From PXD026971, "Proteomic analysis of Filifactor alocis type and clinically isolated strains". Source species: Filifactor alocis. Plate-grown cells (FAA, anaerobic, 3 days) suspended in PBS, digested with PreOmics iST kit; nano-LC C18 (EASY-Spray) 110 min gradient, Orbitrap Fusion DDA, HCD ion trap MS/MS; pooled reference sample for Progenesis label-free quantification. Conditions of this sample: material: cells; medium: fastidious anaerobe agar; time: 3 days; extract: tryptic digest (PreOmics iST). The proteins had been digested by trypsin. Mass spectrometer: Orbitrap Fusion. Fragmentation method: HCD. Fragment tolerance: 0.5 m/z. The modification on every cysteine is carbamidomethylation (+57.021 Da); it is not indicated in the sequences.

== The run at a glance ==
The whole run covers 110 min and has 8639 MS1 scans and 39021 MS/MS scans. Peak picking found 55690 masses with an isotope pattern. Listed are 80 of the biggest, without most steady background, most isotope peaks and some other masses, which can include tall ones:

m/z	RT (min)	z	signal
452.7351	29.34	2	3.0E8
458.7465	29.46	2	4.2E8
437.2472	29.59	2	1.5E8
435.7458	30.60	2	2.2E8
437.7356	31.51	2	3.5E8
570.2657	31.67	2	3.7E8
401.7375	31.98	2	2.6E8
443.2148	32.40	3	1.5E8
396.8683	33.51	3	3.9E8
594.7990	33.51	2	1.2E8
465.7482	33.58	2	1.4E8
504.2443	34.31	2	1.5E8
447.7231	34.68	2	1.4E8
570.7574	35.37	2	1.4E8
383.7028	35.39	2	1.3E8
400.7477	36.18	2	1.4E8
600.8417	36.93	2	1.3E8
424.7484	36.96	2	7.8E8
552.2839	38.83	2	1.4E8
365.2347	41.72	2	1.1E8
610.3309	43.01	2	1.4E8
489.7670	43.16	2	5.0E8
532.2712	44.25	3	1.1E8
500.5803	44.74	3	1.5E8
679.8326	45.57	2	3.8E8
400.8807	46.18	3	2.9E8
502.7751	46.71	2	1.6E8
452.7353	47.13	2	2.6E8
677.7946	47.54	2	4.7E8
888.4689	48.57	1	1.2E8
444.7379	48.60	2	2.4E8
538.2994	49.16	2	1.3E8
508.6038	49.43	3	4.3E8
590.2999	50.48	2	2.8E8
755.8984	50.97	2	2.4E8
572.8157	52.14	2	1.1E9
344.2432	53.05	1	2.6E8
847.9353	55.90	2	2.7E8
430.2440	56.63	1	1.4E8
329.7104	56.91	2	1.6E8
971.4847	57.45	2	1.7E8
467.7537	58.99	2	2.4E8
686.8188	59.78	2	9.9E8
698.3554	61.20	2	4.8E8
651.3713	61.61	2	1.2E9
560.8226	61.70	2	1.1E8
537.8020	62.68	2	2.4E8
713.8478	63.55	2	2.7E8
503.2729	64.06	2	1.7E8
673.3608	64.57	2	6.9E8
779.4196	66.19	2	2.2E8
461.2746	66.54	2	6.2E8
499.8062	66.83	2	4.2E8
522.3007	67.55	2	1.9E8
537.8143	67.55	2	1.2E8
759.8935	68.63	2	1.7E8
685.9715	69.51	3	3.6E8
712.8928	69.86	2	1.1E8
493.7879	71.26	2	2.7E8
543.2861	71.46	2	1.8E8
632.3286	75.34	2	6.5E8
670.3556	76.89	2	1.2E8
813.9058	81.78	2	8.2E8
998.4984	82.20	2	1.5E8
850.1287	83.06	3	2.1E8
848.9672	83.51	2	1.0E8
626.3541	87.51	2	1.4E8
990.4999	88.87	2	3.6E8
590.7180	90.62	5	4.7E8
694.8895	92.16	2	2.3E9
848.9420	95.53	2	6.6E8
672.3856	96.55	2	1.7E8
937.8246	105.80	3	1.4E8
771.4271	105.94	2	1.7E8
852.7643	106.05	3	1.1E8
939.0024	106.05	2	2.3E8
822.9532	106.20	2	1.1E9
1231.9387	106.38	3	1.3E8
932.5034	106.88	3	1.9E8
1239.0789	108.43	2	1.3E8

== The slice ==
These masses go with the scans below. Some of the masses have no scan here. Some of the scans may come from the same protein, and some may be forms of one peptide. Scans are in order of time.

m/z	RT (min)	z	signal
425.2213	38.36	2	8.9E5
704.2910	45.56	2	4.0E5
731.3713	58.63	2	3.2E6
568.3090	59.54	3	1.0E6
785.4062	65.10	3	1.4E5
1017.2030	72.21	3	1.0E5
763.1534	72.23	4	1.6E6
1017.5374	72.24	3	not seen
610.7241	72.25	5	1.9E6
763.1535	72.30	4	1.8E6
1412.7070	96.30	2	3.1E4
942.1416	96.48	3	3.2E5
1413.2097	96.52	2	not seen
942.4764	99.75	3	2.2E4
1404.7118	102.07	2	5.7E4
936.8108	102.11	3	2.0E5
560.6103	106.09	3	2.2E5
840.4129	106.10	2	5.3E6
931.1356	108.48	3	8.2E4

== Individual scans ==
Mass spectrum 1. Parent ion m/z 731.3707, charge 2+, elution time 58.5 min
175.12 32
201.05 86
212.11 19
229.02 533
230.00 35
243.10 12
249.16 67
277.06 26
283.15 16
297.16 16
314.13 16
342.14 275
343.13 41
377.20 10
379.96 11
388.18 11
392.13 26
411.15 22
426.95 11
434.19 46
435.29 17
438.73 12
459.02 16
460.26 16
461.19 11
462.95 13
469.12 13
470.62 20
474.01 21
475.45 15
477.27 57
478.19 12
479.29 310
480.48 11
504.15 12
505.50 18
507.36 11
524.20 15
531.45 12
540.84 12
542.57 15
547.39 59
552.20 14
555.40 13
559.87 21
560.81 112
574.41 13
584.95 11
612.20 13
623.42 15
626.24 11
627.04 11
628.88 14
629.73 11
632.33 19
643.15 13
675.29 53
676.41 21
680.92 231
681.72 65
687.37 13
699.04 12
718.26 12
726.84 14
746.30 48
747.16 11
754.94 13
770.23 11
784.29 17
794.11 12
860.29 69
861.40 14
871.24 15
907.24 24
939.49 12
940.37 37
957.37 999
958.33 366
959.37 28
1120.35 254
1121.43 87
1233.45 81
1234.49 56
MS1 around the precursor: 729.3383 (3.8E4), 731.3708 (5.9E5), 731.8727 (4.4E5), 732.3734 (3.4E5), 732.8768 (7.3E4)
Best hit: VEIYPNAQLGSDR [confident, 99%]
Marked peaks:
- y1, 175.12
- a2, 201.05
- b2, 229.02
- b3, 342.14
- y4, 434.19
- y4 13C, 435.29
- a4, 477.27
- y9++, 479.29
- y5, 547.39
- y10++, 560.81
- y6, 675.29
- y6 13C, 676.41
- y7, 746.30
- y7 13C, 747.16
- y8, 860.29
- y8 13C, 861.40
- y9-NH3, 940.37
- y9, 957.37
- y9 13C, 958.33
- y10, 1120.35
- y10 13C, 1121.43
- y11, 1233.45
- y11 13C, 1234.49

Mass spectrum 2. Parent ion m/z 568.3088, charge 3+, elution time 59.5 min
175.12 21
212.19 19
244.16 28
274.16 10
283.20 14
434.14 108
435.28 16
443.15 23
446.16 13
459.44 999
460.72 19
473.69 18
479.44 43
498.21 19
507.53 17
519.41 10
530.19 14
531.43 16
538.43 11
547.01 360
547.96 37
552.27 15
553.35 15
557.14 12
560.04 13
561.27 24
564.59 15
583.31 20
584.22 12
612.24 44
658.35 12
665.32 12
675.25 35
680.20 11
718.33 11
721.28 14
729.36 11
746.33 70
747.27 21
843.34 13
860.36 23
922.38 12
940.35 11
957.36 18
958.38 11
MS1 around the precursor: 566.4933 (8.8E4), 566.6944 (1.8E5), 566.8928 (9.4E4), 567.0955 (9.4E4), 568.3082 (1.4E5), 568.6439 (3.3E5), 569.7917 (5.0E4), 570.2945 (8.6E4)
Compared with scan 1, the neutral mass is about 241.18 Da heavier. The peaks in common include scan 1's y1, y4, y5, y6, y8 and y10++. Shifted by that mass: scan 1's b3 to 583.31 (b5 here).
Best hit: LKVEIYPNAQLGSDR [confident, 99%]
Marked peaks:
- y1, 175.12
- y4, 434.14
- y4 13C, 435.28
- y5, 547.01
- y5 13C, 547.96
- y10++, 561.27
- b5, 583.31
- y6, 675.25
- y8, 860.36

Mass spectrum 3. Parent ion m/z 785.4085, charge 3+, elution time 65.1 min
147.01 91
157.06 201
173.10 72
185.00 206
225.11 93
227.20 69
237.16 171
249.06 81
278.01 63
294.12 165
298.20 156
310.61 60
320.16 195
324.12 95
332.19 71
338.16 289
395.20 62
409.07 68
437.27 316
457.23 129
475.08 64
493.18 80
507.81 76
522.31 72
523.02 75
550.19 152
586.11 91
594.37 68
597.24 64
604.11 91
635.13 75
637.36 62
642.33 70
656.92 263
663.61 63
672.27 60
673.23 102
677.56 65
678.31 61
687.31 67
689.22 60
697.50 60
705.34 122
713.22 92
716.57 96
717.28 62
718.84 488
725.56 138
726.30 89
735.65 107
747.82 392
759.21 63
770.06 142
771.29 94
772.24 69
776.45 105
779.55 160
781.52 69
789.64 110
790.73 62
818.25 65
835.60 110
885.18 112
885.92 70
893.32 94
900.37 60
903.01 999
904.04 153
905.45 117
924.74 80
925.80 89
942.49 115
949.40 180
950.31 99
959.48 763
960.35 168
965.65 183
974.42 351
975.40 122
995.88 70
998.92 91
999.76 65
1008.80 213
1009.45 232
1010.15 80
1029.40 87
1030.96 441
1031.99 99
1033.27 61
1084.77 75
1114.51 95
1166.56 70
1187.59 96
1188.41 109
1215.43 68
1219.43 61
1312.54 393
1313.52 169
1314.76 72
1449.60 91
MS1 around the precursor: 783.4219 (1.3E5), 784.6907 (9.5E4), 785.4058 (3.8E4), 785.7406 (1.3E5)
Best hit: ISHVLPEEHPTNTTLVEYFK [confident, 99%]
Marked peaks:
- y1, 147.01
- a2, 173.10
- y2, 294.12
- b3-H2O, 320.16
- b6++, 324.12
- b3, 338.16
- b4, 437.27
- y3, 457.23
- b5, 550.19
- y4, 586.11
- y11++, 656.92
- y17+++, 673.23
- y18+++, 718.84
- y12++, 725.56
- y19+++, 747.82
- b14-H2O++, 770.06
- b7, 776.45
- b15++, 835.60
- b16++, 885.18
- y15++, 903.01
- b8, 905.45
- b17++, 949.40
- y16++, 959.48
- y17++, 1009.45
- b18++, 1030.96
- y9, 1114.51
- y10, 1215.43
- y11, 1312.54
- y11 13C, 1313.52
- y12, 1449.60

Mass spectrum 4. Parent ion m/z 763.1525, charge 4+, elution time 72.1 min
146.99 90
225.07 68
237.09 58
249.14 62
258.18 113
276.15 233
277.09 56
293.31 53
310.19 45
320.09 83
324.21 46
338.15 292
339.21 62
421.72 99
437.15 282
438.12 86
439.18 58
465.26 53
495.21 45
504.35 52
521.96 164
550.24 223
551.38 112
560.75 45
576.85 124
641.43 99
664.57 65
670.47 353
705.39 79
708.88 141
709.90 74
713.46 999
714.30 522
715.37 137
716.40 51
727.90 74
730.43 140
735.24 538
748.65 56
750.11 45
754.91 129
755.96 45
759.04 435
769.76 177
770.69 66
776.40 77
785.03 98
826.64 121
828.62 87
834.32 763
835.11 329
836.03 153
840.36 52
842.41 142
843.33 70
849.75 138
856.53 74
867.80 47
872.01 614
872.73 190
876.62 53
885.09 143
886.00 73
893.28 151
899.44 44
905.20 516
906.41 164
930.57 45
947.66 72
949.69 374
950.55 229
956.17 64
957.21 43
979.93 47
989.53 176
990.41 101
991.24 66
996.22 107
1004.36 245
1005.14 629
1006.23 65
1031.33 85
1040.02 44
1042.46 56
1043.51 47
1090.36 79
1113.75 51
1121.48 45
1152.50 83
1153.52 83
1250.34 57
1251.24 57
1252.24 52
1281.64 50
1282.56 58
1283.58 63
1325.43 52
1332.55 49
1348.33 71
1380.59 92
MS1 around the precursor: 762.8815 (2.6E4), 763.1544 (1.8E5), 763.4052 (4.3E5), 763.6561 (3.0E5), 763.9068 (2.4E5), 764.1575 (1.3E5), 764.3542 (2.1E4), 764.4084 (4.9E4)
Against scan 3, this peptide measures about 695.38 Da heavier. The peaks in common include that scan's b4, b5, b6++, b7, b16++, b17++, b18++ and y1. Shifted by that mass, divided by the ion's charge: that scan's y2 to 989.53 (y8 here), y3 to 1152.50 (y9 here), y4 to 1281.64 (y10 here), y11++ to 1004.36 (y17++ here).
Best hit: ISHVLPEEHPTNTTLVEYFKPIVEEK [confident, 99%]
Marked peaks:
- y1, 146.99
- y2, 276.15
- a3, 310.19
- b3-H2O, 320.09
- b6++, 324.21
- b3, 338.15
- y7++, 421.72
- b4, 437.15
- b4 13C, 438.12
- y8++, 495.21
- b9++, 521.96
- b5, 550.24
- y9++, 576.85
- y10++, 641.43
- y6, 714.30
- y6 13C, 715.37
- b14-H2O++, 769.76
- b7, 776.40
- y21+++, 834.32
- y7, 842.41
- y7 13C, 843.33
- b22+++, 849.75
- y22+++, 872.01
- b16++, 885.09
- b17++, 949.69
- y8, 989.53
- y8 13C, 990.41
- y17++, 1004.36
- b18++, 1031.33
- b9, 1042.46
- b9 13C, 1043.51
- b10-H2O, 1121.48
- y9, 1152.50
- y10, 1281.64
- y11, 1380.59

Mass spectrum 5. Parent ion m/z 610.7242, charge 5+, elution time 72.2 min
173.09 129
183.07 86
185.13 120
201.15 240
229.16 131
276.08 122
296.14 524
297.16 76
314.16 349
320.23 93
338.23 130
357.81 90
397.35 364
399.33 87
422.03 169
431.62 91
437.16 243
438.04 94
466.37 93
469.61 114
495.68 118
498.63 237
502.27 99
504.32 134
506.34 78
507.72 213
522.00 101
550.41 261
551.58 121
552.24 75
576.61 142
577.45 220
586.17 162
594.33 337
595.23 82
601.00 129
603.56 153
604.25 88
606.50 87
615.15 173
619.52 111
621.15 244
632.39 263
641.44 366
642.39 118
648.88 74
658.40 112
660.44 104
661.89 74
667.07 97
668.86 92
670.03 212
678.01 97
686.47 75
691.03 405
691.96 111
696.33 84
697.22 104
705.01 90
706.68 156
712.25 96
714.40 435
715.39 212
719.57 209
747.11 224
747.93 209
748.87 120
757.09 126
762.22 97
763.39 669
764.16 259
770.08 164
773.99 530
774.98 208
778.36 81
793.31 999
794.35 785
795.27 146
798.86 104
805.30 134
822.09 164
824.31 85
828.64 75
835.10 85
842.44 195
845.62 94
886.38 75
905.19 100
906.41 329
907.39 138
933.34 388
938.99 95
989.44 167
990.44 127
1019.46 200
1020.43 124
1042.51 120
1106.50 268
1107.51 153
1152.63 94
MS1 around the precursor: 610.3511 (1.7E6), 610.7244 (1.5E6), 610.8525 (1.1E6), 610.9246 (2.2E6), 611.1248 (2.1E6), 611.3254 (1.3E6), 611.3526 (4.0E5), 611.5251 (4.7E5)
Same neutral mass as scan 4, in a different charge state and at about the same time. The peaks in common include scan 4's b9, b9++, y2, y6, y7, y8, y9 and y10++.
Best hit: ISHVLPEEHPTNTTLVEYFKPIVEEK [confident, 99%]
Marked peaks:
- a2, 173.09
- b2, 201.15
- y2, 276.08
- b3, 338.23
- b4, 437.16
- b4 13C, 438.04
- y4, 504.32
- b9++, 522.00
- b5, 550.41
- b5 13C, 551.58
- y10++, 641.44
- b12++, 678.01
- y11++, 691.03
- y6, 714.40
- y6 13C, 715.39
- y7, 842.44
- y8, 989.44
- y8 13C, 990.44
- b9, 1042.51
- y9, 1152.63

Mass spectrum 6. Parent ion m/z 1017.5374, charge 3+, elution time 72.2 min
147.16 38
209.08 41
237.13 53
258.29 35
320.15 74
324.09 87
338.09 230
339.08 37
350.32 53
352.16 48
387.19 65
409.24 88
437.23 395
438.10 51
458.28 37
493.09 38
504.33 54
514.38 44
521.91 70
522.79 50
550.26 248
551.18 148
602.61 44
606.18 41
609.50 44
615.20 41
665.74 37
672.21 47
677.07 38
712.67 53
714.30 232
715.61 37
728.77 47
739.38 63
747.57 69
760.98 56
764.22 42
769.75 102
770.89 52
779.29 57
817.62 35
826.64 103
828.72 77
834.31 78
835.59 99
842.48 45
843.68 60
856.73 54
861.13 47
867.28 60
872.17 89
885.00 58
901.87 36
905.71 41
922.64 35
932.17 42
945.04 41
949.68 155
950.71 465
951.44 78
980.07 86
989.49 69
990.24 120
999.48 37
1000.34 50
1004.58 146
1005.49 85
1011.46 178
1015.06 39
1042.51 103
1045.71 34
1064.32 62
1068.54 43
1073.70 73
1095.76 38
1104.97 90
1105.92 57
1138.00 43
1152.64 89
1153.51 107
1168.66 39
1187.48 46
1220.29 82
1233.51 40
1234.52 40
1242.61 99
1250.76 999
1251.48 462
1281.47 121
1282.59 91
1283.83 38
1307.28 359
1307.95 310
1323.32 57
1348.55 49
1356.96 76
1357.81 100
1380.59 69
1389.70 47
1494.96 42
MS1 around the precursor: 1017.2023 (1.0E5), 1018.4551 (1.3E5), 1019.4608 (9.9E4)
Best hit: ISHVLPEEHPTNTTLVEYFKPIVEEK with an M+1 precursor [confident, 99%]
Marked peaks:
- y1, 147.16
- b3-H2O, 320.15
- b6++, 324.09
- b3, 338.09
- y3-H2O, 387.19
- a4, 409.24
- b4, 437.23
- b4 13C, 438.10
- y4, 504.33
- b5, 550.26
- y6, 714.30
- b14-H2O++, 769.75
- b15-H2O++, 826.64
- b15++, 835.59
- y7, 842.48
- b16++, 885.00
- b17++, 949.68
- y24+++, 950.71
- y8, 989.49
- y17++, 1004.58
- precursor-H2O+++, 1011.46
- b9, 1042.51
- b19++, 1104.97
- y9, 1152.64
- b20++, 1168.66
- y21++, 1250.76
- y10, 1281.47
- y10 13C, 1282.59
- y22++, 1307.28
- b23++, 1323.32
- y11, 1380.59

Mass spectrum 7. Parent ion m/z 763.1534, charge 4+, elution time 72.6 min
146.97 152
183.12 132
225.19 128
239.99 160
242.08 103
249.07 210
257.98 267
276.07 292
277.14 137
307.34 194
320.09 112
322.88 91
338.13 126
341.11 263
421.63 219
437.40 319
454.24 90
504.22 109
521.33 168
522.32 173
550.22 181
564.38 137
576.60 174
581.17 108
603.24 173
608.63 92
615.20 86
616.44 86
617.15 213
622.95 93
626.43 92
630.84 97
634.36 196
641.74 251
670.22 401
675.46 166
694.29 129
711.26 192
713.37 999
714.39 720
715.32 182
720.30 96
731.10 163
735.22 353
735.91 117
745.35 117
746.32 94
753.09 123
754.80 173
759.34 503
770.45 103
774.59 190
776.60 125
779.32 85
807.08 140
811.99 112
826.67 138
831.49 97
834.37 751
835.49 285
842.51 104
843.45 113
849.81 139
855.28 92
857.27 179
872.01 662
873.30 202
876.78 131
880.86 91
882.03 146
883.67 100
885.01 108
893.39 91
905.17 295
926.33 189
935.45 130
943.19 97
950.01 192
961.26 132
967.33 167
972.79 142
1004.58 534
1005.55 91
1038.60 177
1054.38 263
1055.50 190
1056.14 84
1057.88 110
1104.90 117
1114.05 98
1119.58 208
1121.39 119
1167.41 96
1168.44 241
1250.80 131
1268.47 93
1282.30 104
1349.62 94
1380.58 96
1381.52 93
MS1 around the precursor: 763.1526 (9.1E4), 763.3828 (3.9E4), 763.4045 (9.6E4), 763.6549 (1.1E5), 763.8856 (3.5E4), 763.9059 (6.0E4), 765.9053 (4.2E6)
The same neutral mass as scan 5, in a different charge state and at about the same time. Recurring here: scan 5's b3, b4, b5, y2, y4 and y7.
Best hit: ISHVLPEEHPTNTTLVEYFKPIVEEK [confident, 99%]
Marked peaks:
- y1, 146.97
- b2-H2O, 183.12
- y2, 276.07
- b3-H2O, 320.09
- b3, 338.13
- b4, 437.40
- y4, 504.22
- b5, 550.22
- y5, 617.15
- y17+++, 670.22
- y21+++, 834.37
- y7, 842.51
- y22+++, 872.01
- b16++, 885.01
- y17++, 1004.58
- b20++, 1168.44
- y21++, 1250.80
- y11, 1380.58
- y11 13C, 1381.52

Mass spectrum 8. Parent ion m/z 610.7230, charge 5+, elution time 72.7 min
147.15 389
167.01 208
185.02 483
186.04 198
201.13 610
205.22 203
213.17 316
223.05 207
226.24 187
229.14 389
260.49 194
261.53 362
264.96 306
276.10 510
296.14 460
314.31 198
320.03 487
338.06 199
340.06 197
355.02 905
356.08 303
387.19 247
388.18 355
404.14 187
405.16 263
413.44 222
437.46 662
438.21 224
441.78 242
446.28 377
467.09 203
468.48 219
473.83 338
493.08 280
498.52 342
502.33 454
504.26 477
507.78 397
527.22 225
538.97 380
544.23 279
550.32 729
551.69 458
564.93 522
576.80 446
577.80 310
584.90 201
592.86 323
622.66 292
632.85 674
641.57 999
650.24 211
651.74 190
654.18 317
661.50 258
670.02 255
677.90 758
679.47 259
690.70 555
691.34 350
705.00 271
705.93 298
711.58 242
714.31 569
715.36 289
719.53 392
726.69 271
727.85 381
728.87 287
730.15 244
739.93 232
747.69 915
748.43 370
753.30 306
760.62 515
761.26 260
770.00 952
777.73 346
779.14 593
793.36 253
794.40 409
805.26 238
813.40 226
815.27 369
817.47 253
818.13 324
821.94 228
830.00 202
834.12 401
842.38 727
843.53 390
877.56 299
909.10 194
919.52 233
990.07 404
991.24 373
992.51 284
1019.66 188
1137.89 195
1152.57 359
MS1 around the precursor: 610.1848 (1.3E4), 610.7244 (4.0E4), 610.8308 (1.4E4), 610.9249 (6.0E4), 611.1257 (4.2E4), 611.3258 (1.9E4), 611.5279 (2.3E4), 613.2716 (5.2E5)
Same neutral mass as scan 4, in a different charge state. Shared peaks include scan 4's b3, b5, y1, y2, y6, y7 and y9.
Best hit: ISHVLPEEHPTNTTLVEYFKPIVEEK [confident, 99%]
Marked peaks:
- y1, 147.15
- b2, 201.13
- y2, 276.10
- b3, 338.06
- y3-H2O, 387.19
- y3, 405.16
- y4, 504.26
- b5, 550.32
- b12++, 677.90
- y6, 714.31
- y6 13C, 715.36
- b14++, 779.14
- y7, 842.38
- y7 13C, 843.53
- y19++, 1137.89
- y9, 1152.57

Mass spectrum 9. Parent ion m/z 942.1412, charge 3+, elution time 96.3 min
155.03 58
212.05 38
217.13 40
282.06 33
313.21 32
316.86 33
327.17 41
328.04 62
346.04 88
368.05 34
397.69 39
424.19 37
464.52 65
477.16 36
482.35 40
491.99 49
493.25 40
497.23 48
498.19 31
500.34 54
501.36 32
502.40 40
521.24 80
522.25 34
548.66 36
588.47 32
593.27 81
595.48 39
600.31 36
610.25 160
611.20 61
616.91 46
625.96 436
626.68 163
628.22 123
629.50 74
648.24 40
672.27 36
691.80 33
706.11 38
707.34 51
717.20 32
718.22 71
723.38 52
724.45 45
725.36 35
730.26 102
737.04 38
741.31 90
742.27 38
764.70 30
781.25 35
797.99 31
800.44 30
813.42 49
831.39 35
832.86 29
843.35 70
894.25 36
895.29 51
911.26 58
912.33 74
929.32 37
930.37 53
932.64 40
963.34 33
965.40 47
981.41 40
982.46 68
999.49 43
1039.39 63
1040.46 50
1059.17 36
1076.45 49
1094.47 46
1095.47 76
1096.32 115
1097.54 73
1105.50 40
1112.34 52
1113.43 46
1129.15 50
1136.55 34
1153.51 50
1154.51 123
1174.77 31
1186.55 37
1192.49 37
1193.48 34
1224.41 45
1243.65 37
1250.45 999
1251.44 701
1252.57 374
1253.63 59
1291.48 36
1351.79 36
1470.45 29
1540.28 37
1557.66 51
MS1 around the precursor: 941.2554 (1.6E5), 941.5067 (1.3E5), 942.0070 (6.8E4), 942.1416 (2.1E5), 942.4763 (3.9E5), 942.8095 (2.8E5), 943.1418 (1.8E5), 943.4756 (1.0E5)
Best hit: QAIESVINGSIEM[Oxidation]SVPGGPVLSGFYEK [confident, 99%]
Marked peaks:
- b6-H2O, 610.25
- y12++, 625.96
- b6, 628.22
- y6, 730.26
- b7, 741.31
- b7 13C, 742.27
- y7, 843.35
- b9-NH3, 895.29
- b9, 912.33
- b10-H2O, 981.41
- b10, 999.49
- y9, 1039.39
- y9 13C, 1040.46
- b11-H2O, 1094.47
- b11-NH3, 1095.47
- y10, 1096.32
- y11, 1153.51
- y12, 1250.45
- y12 13C, 1251.44

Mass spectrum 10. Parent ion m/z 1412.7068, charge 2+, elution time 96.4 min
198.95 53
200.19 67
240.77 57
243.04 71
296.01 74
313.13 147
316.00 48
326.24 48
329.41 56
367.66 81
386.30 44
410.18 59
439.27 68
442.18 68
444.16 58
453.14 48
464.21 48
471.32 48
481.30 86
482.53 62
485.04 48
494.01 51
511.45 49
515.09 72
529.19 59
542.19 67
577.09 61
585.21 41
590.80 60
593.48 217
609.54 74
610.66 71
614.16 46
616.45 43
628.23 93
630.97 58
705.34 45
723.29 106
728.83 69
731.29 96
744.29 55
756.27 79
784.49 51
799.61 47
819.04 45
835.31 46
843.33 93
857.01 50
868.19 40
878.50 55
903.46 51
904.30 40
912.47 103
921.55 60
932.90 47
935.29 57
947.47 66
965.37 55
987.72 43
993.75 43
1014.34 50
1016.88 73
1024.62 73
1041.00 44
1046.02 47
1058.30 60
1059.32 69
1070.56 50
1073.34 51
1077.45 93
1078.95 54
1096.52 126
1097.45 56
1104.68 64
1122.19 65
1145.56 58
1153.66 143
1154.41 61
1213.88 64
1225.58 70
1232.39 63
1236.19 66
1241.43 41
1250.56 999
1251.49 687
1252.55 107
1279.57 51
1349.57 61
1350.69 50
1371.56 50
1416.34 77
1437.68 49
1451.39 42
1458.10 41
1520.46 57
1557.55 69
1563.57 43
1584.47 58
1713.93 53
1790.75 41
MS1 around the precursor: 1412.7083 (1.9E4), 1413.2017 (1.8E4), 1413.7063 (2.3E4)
The same neutral mass as scan 9, in a different charge state and at about the same time. Recurring here: that scan's b6, b9, y7, y10, y11 and y12.
Best hit: QAIESVINGSIEM[Oxidation]SVPGGPVLSGFYEK [confident, 98%]
Marked peaks:
- b2, 200.19
- b3, 313.13
- y3, 439.27
- b4, 442.18
- b5, 529.19
- b6, 628.23
- b7-H2O, 723.29
- y7, 843.33
- b9, 912.47
- y10, 1096.52
- y10 13C, 1097.45
- y11, 1153.66
- y12, 1250.56
- y12 13C, 1251.49
- y13, 1349.57
- y13 13C, 1350.69
- b13-NH3, 1371.56

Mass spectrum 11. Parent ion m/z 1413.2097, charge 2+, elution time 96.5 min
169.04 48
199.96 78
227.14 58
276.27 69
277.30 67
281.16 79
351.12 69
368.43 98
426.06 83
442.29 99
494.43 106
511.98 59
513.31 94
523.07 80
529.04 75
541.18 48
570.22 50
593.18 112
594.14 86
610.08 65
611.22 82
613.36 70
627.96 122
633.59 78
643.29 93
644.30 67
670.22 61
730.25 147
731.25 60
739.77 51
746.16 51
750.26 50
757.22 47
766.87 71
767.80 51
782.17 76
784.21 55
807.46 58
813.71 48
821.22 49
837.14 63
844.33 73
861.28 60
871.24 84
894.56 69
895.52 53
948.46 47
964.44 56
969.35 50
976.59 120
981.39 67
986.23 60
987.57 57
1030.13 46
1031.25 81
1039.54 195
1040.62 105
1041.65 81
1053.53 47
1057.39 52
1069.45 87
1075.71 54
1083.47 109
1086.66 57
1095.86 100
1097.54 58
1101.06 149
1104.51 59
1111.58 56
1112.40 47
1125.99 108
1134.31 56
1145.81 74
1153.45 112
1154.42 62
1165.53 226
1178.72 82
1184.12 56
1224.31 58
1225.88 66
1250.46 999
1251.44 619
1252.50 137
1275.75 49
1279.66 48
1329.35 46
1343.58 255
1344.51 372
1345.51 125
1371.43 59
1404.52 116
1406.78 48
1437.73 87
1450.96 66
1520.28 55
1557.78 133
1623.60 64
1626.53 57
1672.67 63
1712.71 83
Best hit: QAIESVINGSIEM[Oxidation]SVPGGPVLSGFYEK with an M+1 precursor [fairly confident, 90%]
Marked peaks:
- b2, 199.96
- y2, 276.27
- b4, 442.29
- b5, 529.04
- b6-NH3, 611.22
- b6, 627.96
- y5, 643.29
- y6, 730.25
- y6 13C, 731.25
- b9-H2O, 894.56
- y19-H2O++, 976.59
- b10-H2O, 981.39
- y9, 1039.54
- y9 13C, 1040.62
- y11, 1153.45
- y11 13C, 1154.42
- y12, 1250.46
- y12 13C, 1251.44
- b13-NH3, 1371.43
- precursor-NH3++, 1404.52
- b15-NH3, 1557.78
- y16, 1712.71

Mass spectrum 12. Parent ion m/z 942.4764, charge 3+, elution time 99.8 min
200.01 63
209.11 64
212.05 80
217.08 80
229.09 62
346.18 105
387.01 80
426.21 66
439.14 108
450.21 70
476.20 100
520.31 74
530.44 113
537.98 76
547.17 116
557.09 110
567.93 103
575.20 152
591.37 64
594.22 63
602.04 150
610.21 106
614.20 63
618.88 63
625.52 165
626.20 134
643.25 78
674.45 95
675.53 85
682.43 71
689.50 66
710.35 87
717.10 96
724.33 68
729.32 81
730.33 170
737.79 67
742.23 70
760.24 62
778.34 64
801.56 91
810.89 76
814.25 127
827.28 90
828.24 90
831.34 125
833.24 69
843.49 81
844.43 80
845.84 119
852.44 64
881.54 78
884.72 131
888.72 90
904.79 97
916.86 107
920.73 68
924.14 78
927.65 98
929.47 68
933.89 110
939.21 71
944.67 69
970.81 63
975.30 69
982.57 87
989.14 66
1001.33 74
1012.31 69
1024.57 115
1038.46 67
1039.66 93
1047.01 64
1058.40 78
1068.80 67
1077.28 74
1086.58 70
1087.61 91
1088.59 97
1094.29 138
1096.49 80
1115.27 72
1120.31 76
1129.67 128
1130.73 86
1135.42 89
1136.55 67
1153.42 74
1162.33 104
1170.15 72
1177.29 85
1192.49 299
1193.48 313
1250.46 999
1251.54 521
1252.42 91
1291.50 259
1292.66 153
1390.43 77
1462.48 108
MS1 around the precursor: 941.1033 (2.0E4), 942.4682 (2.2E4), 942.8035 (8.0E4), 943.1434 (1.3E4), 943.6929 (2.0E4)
Best hit: QAIESVINGSIEM[Oxidation]SVPGGPVLSGFYEK with an M+1 precursor [fairly confident, 90%]
Marked peaks:
- b2, 200.01
- y3, 439.14
- y9++, 520.31
- b6-H2O, 610.21
- y5-NH3 or y12++, 626.20
- y5, 643.25
- b7-NH3, 724.33
- b14-H2O++, 729.32
- y6, 730.33
- y7, 843.49
- b20-H2O++ or b10-NH3, 982.57
- y10, 1096.49
- y11, 1153.42
- y23++, 1192.49
- b24++, 1193.48
- y12, 1250.46
- y12 13C, 1251.54

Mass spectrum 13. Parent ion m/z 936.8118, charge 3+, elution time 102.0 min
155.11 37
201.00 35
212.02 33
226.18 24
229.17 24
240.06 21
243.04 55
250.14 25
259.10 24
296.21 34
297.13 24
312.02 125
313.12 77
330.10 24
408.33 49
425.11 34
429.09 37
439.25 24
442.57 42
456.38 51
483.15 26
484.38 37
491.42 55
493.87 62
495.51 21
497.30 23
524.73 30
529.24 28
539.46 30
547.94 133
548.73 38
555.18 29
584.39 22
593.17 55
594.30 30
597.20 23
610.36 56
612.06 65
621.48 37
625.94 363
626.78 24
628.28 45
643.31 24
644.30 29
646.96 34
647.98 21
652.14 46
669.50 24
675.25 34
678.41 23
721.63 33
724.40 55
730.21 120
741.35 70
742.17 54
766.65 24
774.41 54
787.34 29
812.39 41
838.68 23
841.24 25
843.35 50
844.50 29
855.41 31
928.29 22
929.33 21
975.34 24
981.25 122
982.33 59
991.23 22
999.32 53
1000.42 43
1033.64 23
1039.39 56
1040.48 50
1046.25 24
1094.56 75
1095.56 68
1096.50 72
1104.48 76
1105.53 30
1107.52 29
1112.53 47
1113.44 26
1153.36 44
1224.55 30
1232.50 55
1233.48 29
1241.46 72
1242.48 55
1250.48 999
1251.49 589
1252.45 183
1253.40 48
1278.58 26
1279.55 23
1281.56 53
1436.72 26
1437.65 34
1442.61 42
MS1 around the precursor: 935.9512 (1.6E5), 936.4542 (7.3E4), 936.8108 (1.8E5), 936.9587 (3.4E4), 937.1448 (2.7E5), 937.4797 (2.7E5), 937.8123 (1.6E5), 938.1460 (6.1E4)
Relative to scan 10, this peptide measures about 15.99 Da lighter. The peaks in common include that scan's b5, b6, y7, y10 and y12.
Best hit: QAIESVINGSIEMSVPGGPVLSGFYEK [confident, 99%]
Marked peaks:
- b4-NH3, 425.11
- b5, 529.24
- y12++, 625.94
- b6, 628.28
- y13++, 675.25
- y6, 730.21
- b7, 741.35
- y7, 843.35
- y7 13C, 844.50
- b8, 855.41
- b10-H2O, 981.25
- b10, 999.32
- b10 13C, 1000.42
- y9, 1039.39
- y10, 1096.50
- b11, 1112.53
- b11 13C, 1113.44
- y12-H2O, 1232.50
- b12, 1241.46
- b12 13C, 1242.48
- y12, 1250.48
- y12 13C, 1251.49
- y14, 1436.72

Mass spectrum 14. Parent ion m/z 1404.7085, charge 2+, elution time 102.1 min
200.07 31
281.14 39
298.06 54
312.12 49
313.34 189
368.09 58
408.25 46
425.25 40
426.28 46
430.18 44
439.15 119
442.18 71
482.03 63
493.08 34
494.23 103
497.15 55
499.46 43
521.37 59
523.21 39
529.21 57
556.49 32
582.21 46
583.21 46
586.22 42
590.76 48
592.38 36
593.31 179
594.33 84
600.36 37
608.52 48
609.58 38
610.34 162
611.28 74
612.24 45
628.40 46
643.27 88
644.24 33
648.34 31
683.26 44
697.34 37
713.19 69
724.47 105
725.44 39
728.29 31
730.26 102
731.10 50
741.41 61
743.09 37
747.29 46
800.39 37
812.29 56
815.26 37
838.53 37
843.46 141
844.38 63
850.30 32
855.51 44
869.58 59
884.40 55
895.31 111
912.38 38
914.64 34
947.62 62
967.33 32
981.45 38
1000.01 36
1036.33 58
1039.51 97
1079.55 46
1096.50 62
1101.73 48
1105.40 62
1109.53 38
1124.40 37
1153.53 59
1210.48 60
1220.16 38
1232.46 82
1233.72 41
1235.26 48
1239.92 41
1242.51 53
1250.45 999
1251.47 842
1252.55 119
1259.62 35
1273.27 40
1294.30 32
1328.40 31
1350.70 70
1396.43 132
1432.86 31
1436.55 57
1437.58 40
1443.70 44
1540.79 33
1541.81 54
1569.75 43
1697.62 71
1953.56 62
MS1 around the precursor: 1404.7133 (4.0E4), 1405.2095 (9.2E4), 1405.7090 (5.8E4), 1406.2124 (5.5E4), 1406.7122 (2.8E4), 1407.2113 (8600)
The same neutral mass as scan 13, at another charge and at about the same time. Recurring here: scan 13's b6, b7, b8, y6, y7, y9, y10 and y12.
Best hit: QAIESVINGSIEMSVPGGPVLSGFYEK [confident, 99%]
Marked peaks:
- b2, 200.07
- b3, 313.34
- b4-NH3, 425.25
- y3, 439.15
- b4, 442.18
- b5, 529.21
- y4, 586.22
- a6, 600.36
- b6-H2O, 610.34
- b6, 628.40
- y5, 643.27
- y5 13C, 644.24
- b7-NH3, 724.47
- b7-NH3 13C, 725.44
- y6, 730.26
- y6 13C, 731.10
- b7, 741.41
- b8-NH3, 838.53
- y7, 843.46
- y7 13C, 844.38
- b8, 855.51
- a9, 884.40
- b9-NH3, 895.31
- b9, 912.38
- b10-H2O, 981.45
- y9, 1039.51
- y10-NH3, 1079.55
- y10, 1096.50
- y11, 1153.53
- y12-H2O, 1232.46
- y12, 1250.45
- y12 13C, 1251.47
- precursor-NH3++, 1396.43
- b15-H2O, 1540.79

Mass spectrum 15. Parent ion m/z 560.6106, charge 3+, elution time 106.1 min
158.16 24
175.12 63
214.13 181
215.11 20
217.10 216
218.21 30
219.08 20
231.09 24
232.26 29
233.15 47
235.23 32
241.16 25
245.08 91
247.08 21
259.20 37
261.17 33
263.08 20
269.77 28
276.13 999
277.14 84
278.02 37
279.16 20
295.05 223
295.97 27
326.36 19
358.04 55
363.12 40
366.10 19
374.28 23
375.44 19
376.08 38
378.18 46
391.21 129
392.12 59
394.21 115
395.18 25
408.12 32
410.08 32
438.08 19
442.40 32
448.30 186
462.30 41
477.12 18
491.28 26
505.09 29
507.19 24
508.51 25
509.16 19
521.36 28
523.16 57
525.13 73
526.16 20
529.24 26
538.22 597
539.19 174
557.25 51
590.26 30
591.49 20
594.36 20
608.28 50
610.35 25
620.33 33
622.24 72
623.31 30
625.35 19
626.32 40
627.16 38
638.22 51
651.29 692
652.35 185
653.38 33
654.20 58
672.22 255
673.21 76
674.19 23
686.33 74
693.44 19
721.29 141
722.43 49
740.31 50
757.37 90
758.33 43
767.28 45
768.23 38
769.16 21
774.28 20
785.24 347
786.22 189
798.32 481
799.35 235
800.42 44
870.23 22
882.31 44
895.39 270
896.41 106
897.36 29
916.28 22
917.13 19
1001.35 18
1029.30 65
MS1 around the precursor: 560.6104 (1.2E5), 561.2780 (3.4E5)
Best hit: FM[Oxidation]VYDLPFLFDTR [confident, 99%]
Marked peaks:
- y1, 175.12
- y2, 276.13
- b2, 295.05
- b3-H2O, 376.08
- y3, 391.21
- b3, 394.21
- b3 13C, 395.18
- y7++, 448.30
- y4, 538.22
- b4, 557.25
- y5, 651.29
- y5 13C, 652.35
- b5-H2O, 654.20
- b5, 672.22
- b5 13C, 673.21
- b6, 785.24
- b6 13C, 786.22
- y6, 798.32
- y6 13C, 799.35
- b7, 882.31
- y7, 895.39
- y7 13C, 896.41

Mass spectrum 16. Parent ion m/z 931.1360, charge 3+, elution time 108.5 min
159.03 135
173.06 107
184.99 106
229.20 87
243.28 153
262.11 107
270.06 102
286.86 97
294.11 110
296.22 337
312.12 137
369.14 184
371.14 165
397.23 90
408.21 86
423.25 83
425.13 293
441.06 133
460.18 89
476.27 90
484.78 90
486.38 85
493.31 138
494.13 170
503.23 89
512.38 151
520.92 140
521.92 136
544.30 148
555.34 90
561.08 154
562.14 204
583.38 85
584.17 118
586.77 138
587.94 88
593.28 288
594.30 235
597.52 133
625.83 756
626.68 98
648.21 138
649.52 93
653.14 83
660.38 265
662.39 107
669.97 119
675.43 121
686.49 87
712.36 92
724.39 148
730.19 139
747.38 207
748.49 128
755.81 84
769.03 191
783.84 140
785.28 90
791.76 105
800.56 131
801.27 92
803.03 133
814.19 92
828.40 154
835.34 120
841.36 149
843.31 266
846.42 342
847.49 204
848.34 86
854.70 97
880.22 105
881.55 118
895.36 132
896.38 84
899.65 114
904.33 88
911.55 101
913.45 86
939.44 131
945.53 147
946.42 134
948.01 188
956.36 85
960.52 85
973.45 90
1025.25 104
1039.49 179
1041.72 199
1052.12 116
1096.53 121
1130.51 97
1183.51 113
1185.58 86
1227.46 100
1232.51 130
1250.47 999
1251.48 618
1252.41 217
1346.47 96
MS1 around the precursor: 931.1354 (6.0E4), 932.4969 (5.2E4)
Against scan 14, the neutral mass is about 17.02 Da lighter. Shared peaks include scan 14's y6, y7, y9, y10 and y12. Shifted by that mass: that scan's b3 to 296.22, b4 to 425.13, b7 to 724.39, b9 to 895.36.
Best hit: [Gln->pyro-Glu]-QAIESVINGSIEMSVPGGPVLSGFYEK [fairly confident, 90%]
Marked peaks:
- b3, 296.22
- b4, 425.13
- b5-H2O, 494.13
- b6-H2O, 593.28
- y12++, 625.83
- y13++, 675.43
- b7, 724.39
- y6, 730.19
- y7, 843.31
- b9, 895.36
- b9 13C, 896.38
- y9, 1039.49
- y10, 1096.53
- y12, 1250.47
- y12 13C, 1251.48

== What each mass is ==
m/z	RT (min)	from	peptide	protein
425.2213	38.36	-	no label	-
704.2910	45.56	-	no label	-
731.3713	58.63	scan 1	VEIYPNAQLGSDR	TRAP transporter solute receptor, DctP family (D6GQH4)
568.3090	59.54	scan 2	LKVEIYPNAQLGSDR	TRAP transporter solute receptor, DctP family (D6GQH4)
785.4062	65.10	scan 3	ISHVLPEEHPTNTTLVEYFK	TRAP transporter solute receptor, DctP family (D6GQH4)
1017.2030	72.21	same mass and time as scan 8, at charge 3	ISHVLPEEHPTNTTLVEYFKPIVEEK	TRAP transporter solute receptor, DctP family (D6GQH4)
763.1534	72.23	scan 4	ISHVLPEEHPTNTTLVEYFKPIVEEK	TRAP transporter solute receptor, DctP family (D6GQH4)
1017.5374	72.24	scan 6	ISHVLPEEHPTNTTLVEYFKPIVEEK with an M+1 precursor	TRAP transporter solute receptor, DctP family (D6GQH4)
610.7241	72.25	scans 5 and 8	ISHVLPEEHPTNTTLVEYFKPIVEEK	TRAP transporter solute receptor, DctP family (D6GQH4)
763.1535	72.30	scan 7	ISHVLPEEHPTNTTLVEYFKPIVEEK	TRAP transporter solute receptor, DctP family (D6GQH4)
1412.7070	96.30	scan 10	QAIESVINGSIEM[Oxidation]SVPGGPVLSGFYEK	TRAP transporter solute receptor, DctP family (D6GQH4)
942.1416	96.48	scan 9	QAIESVINGSIEM[Oxidation]SVPGGPVLSGFYEK	TRAP transporter solute receptor, DctP family (D6GQH4)
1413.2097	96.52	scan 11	QAIESVINGSIEM[Oxidation]SVPGGPVLSGFYEK with an M+1 precursor	TRAP transporter solute receptor, DctP family (D6GQH4)
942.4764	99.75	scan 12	QAIESVINGSIEM[Oxidation]SVPGGPVLSGFYEK with an M+1 precursor	TRAP transporter solute receptor, DctP family (D6GQH4)
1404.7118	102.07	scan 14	QAIESVINGSIEMSVPGGPVLSGFYEK	TRAP transporter solute receptor, DctP family (D6GQH4)
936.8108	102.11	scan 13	QAIESVINGSIEMSVPGGPVLSGFYEK	TRAP transporter solute receptor, DctP family (D6GQH4)
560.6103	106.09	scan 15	FM[Oxidation]VYDLPFLFDTR	TRAP transporter solute receptor, DctP family (D6GQH4)
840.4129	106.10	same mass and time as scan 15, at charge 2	FM[Oxidation]VYDLPFLFDTR	TRAP transporter solute receptor, DctP family (D6GQH4)
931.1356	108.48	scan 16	[Gln->pyro-Glu]-QAIESVINGSIEMSVPGGPVLSGFYEK	TRAP transporter solute receptor, DctP family (D6GQH4)

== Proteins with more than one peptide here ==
- Scans 1, 2, 3, 4, 5, 6, 7, 8, 9, 10, 11, 12, 13, 14, 15 and 16: 6 peptides of TRAP transporter solute receptor, DctP family (HMPREF0389_00949, D6GQH4). These scans cover residues 38-63 and 68-122 of its 341 residues.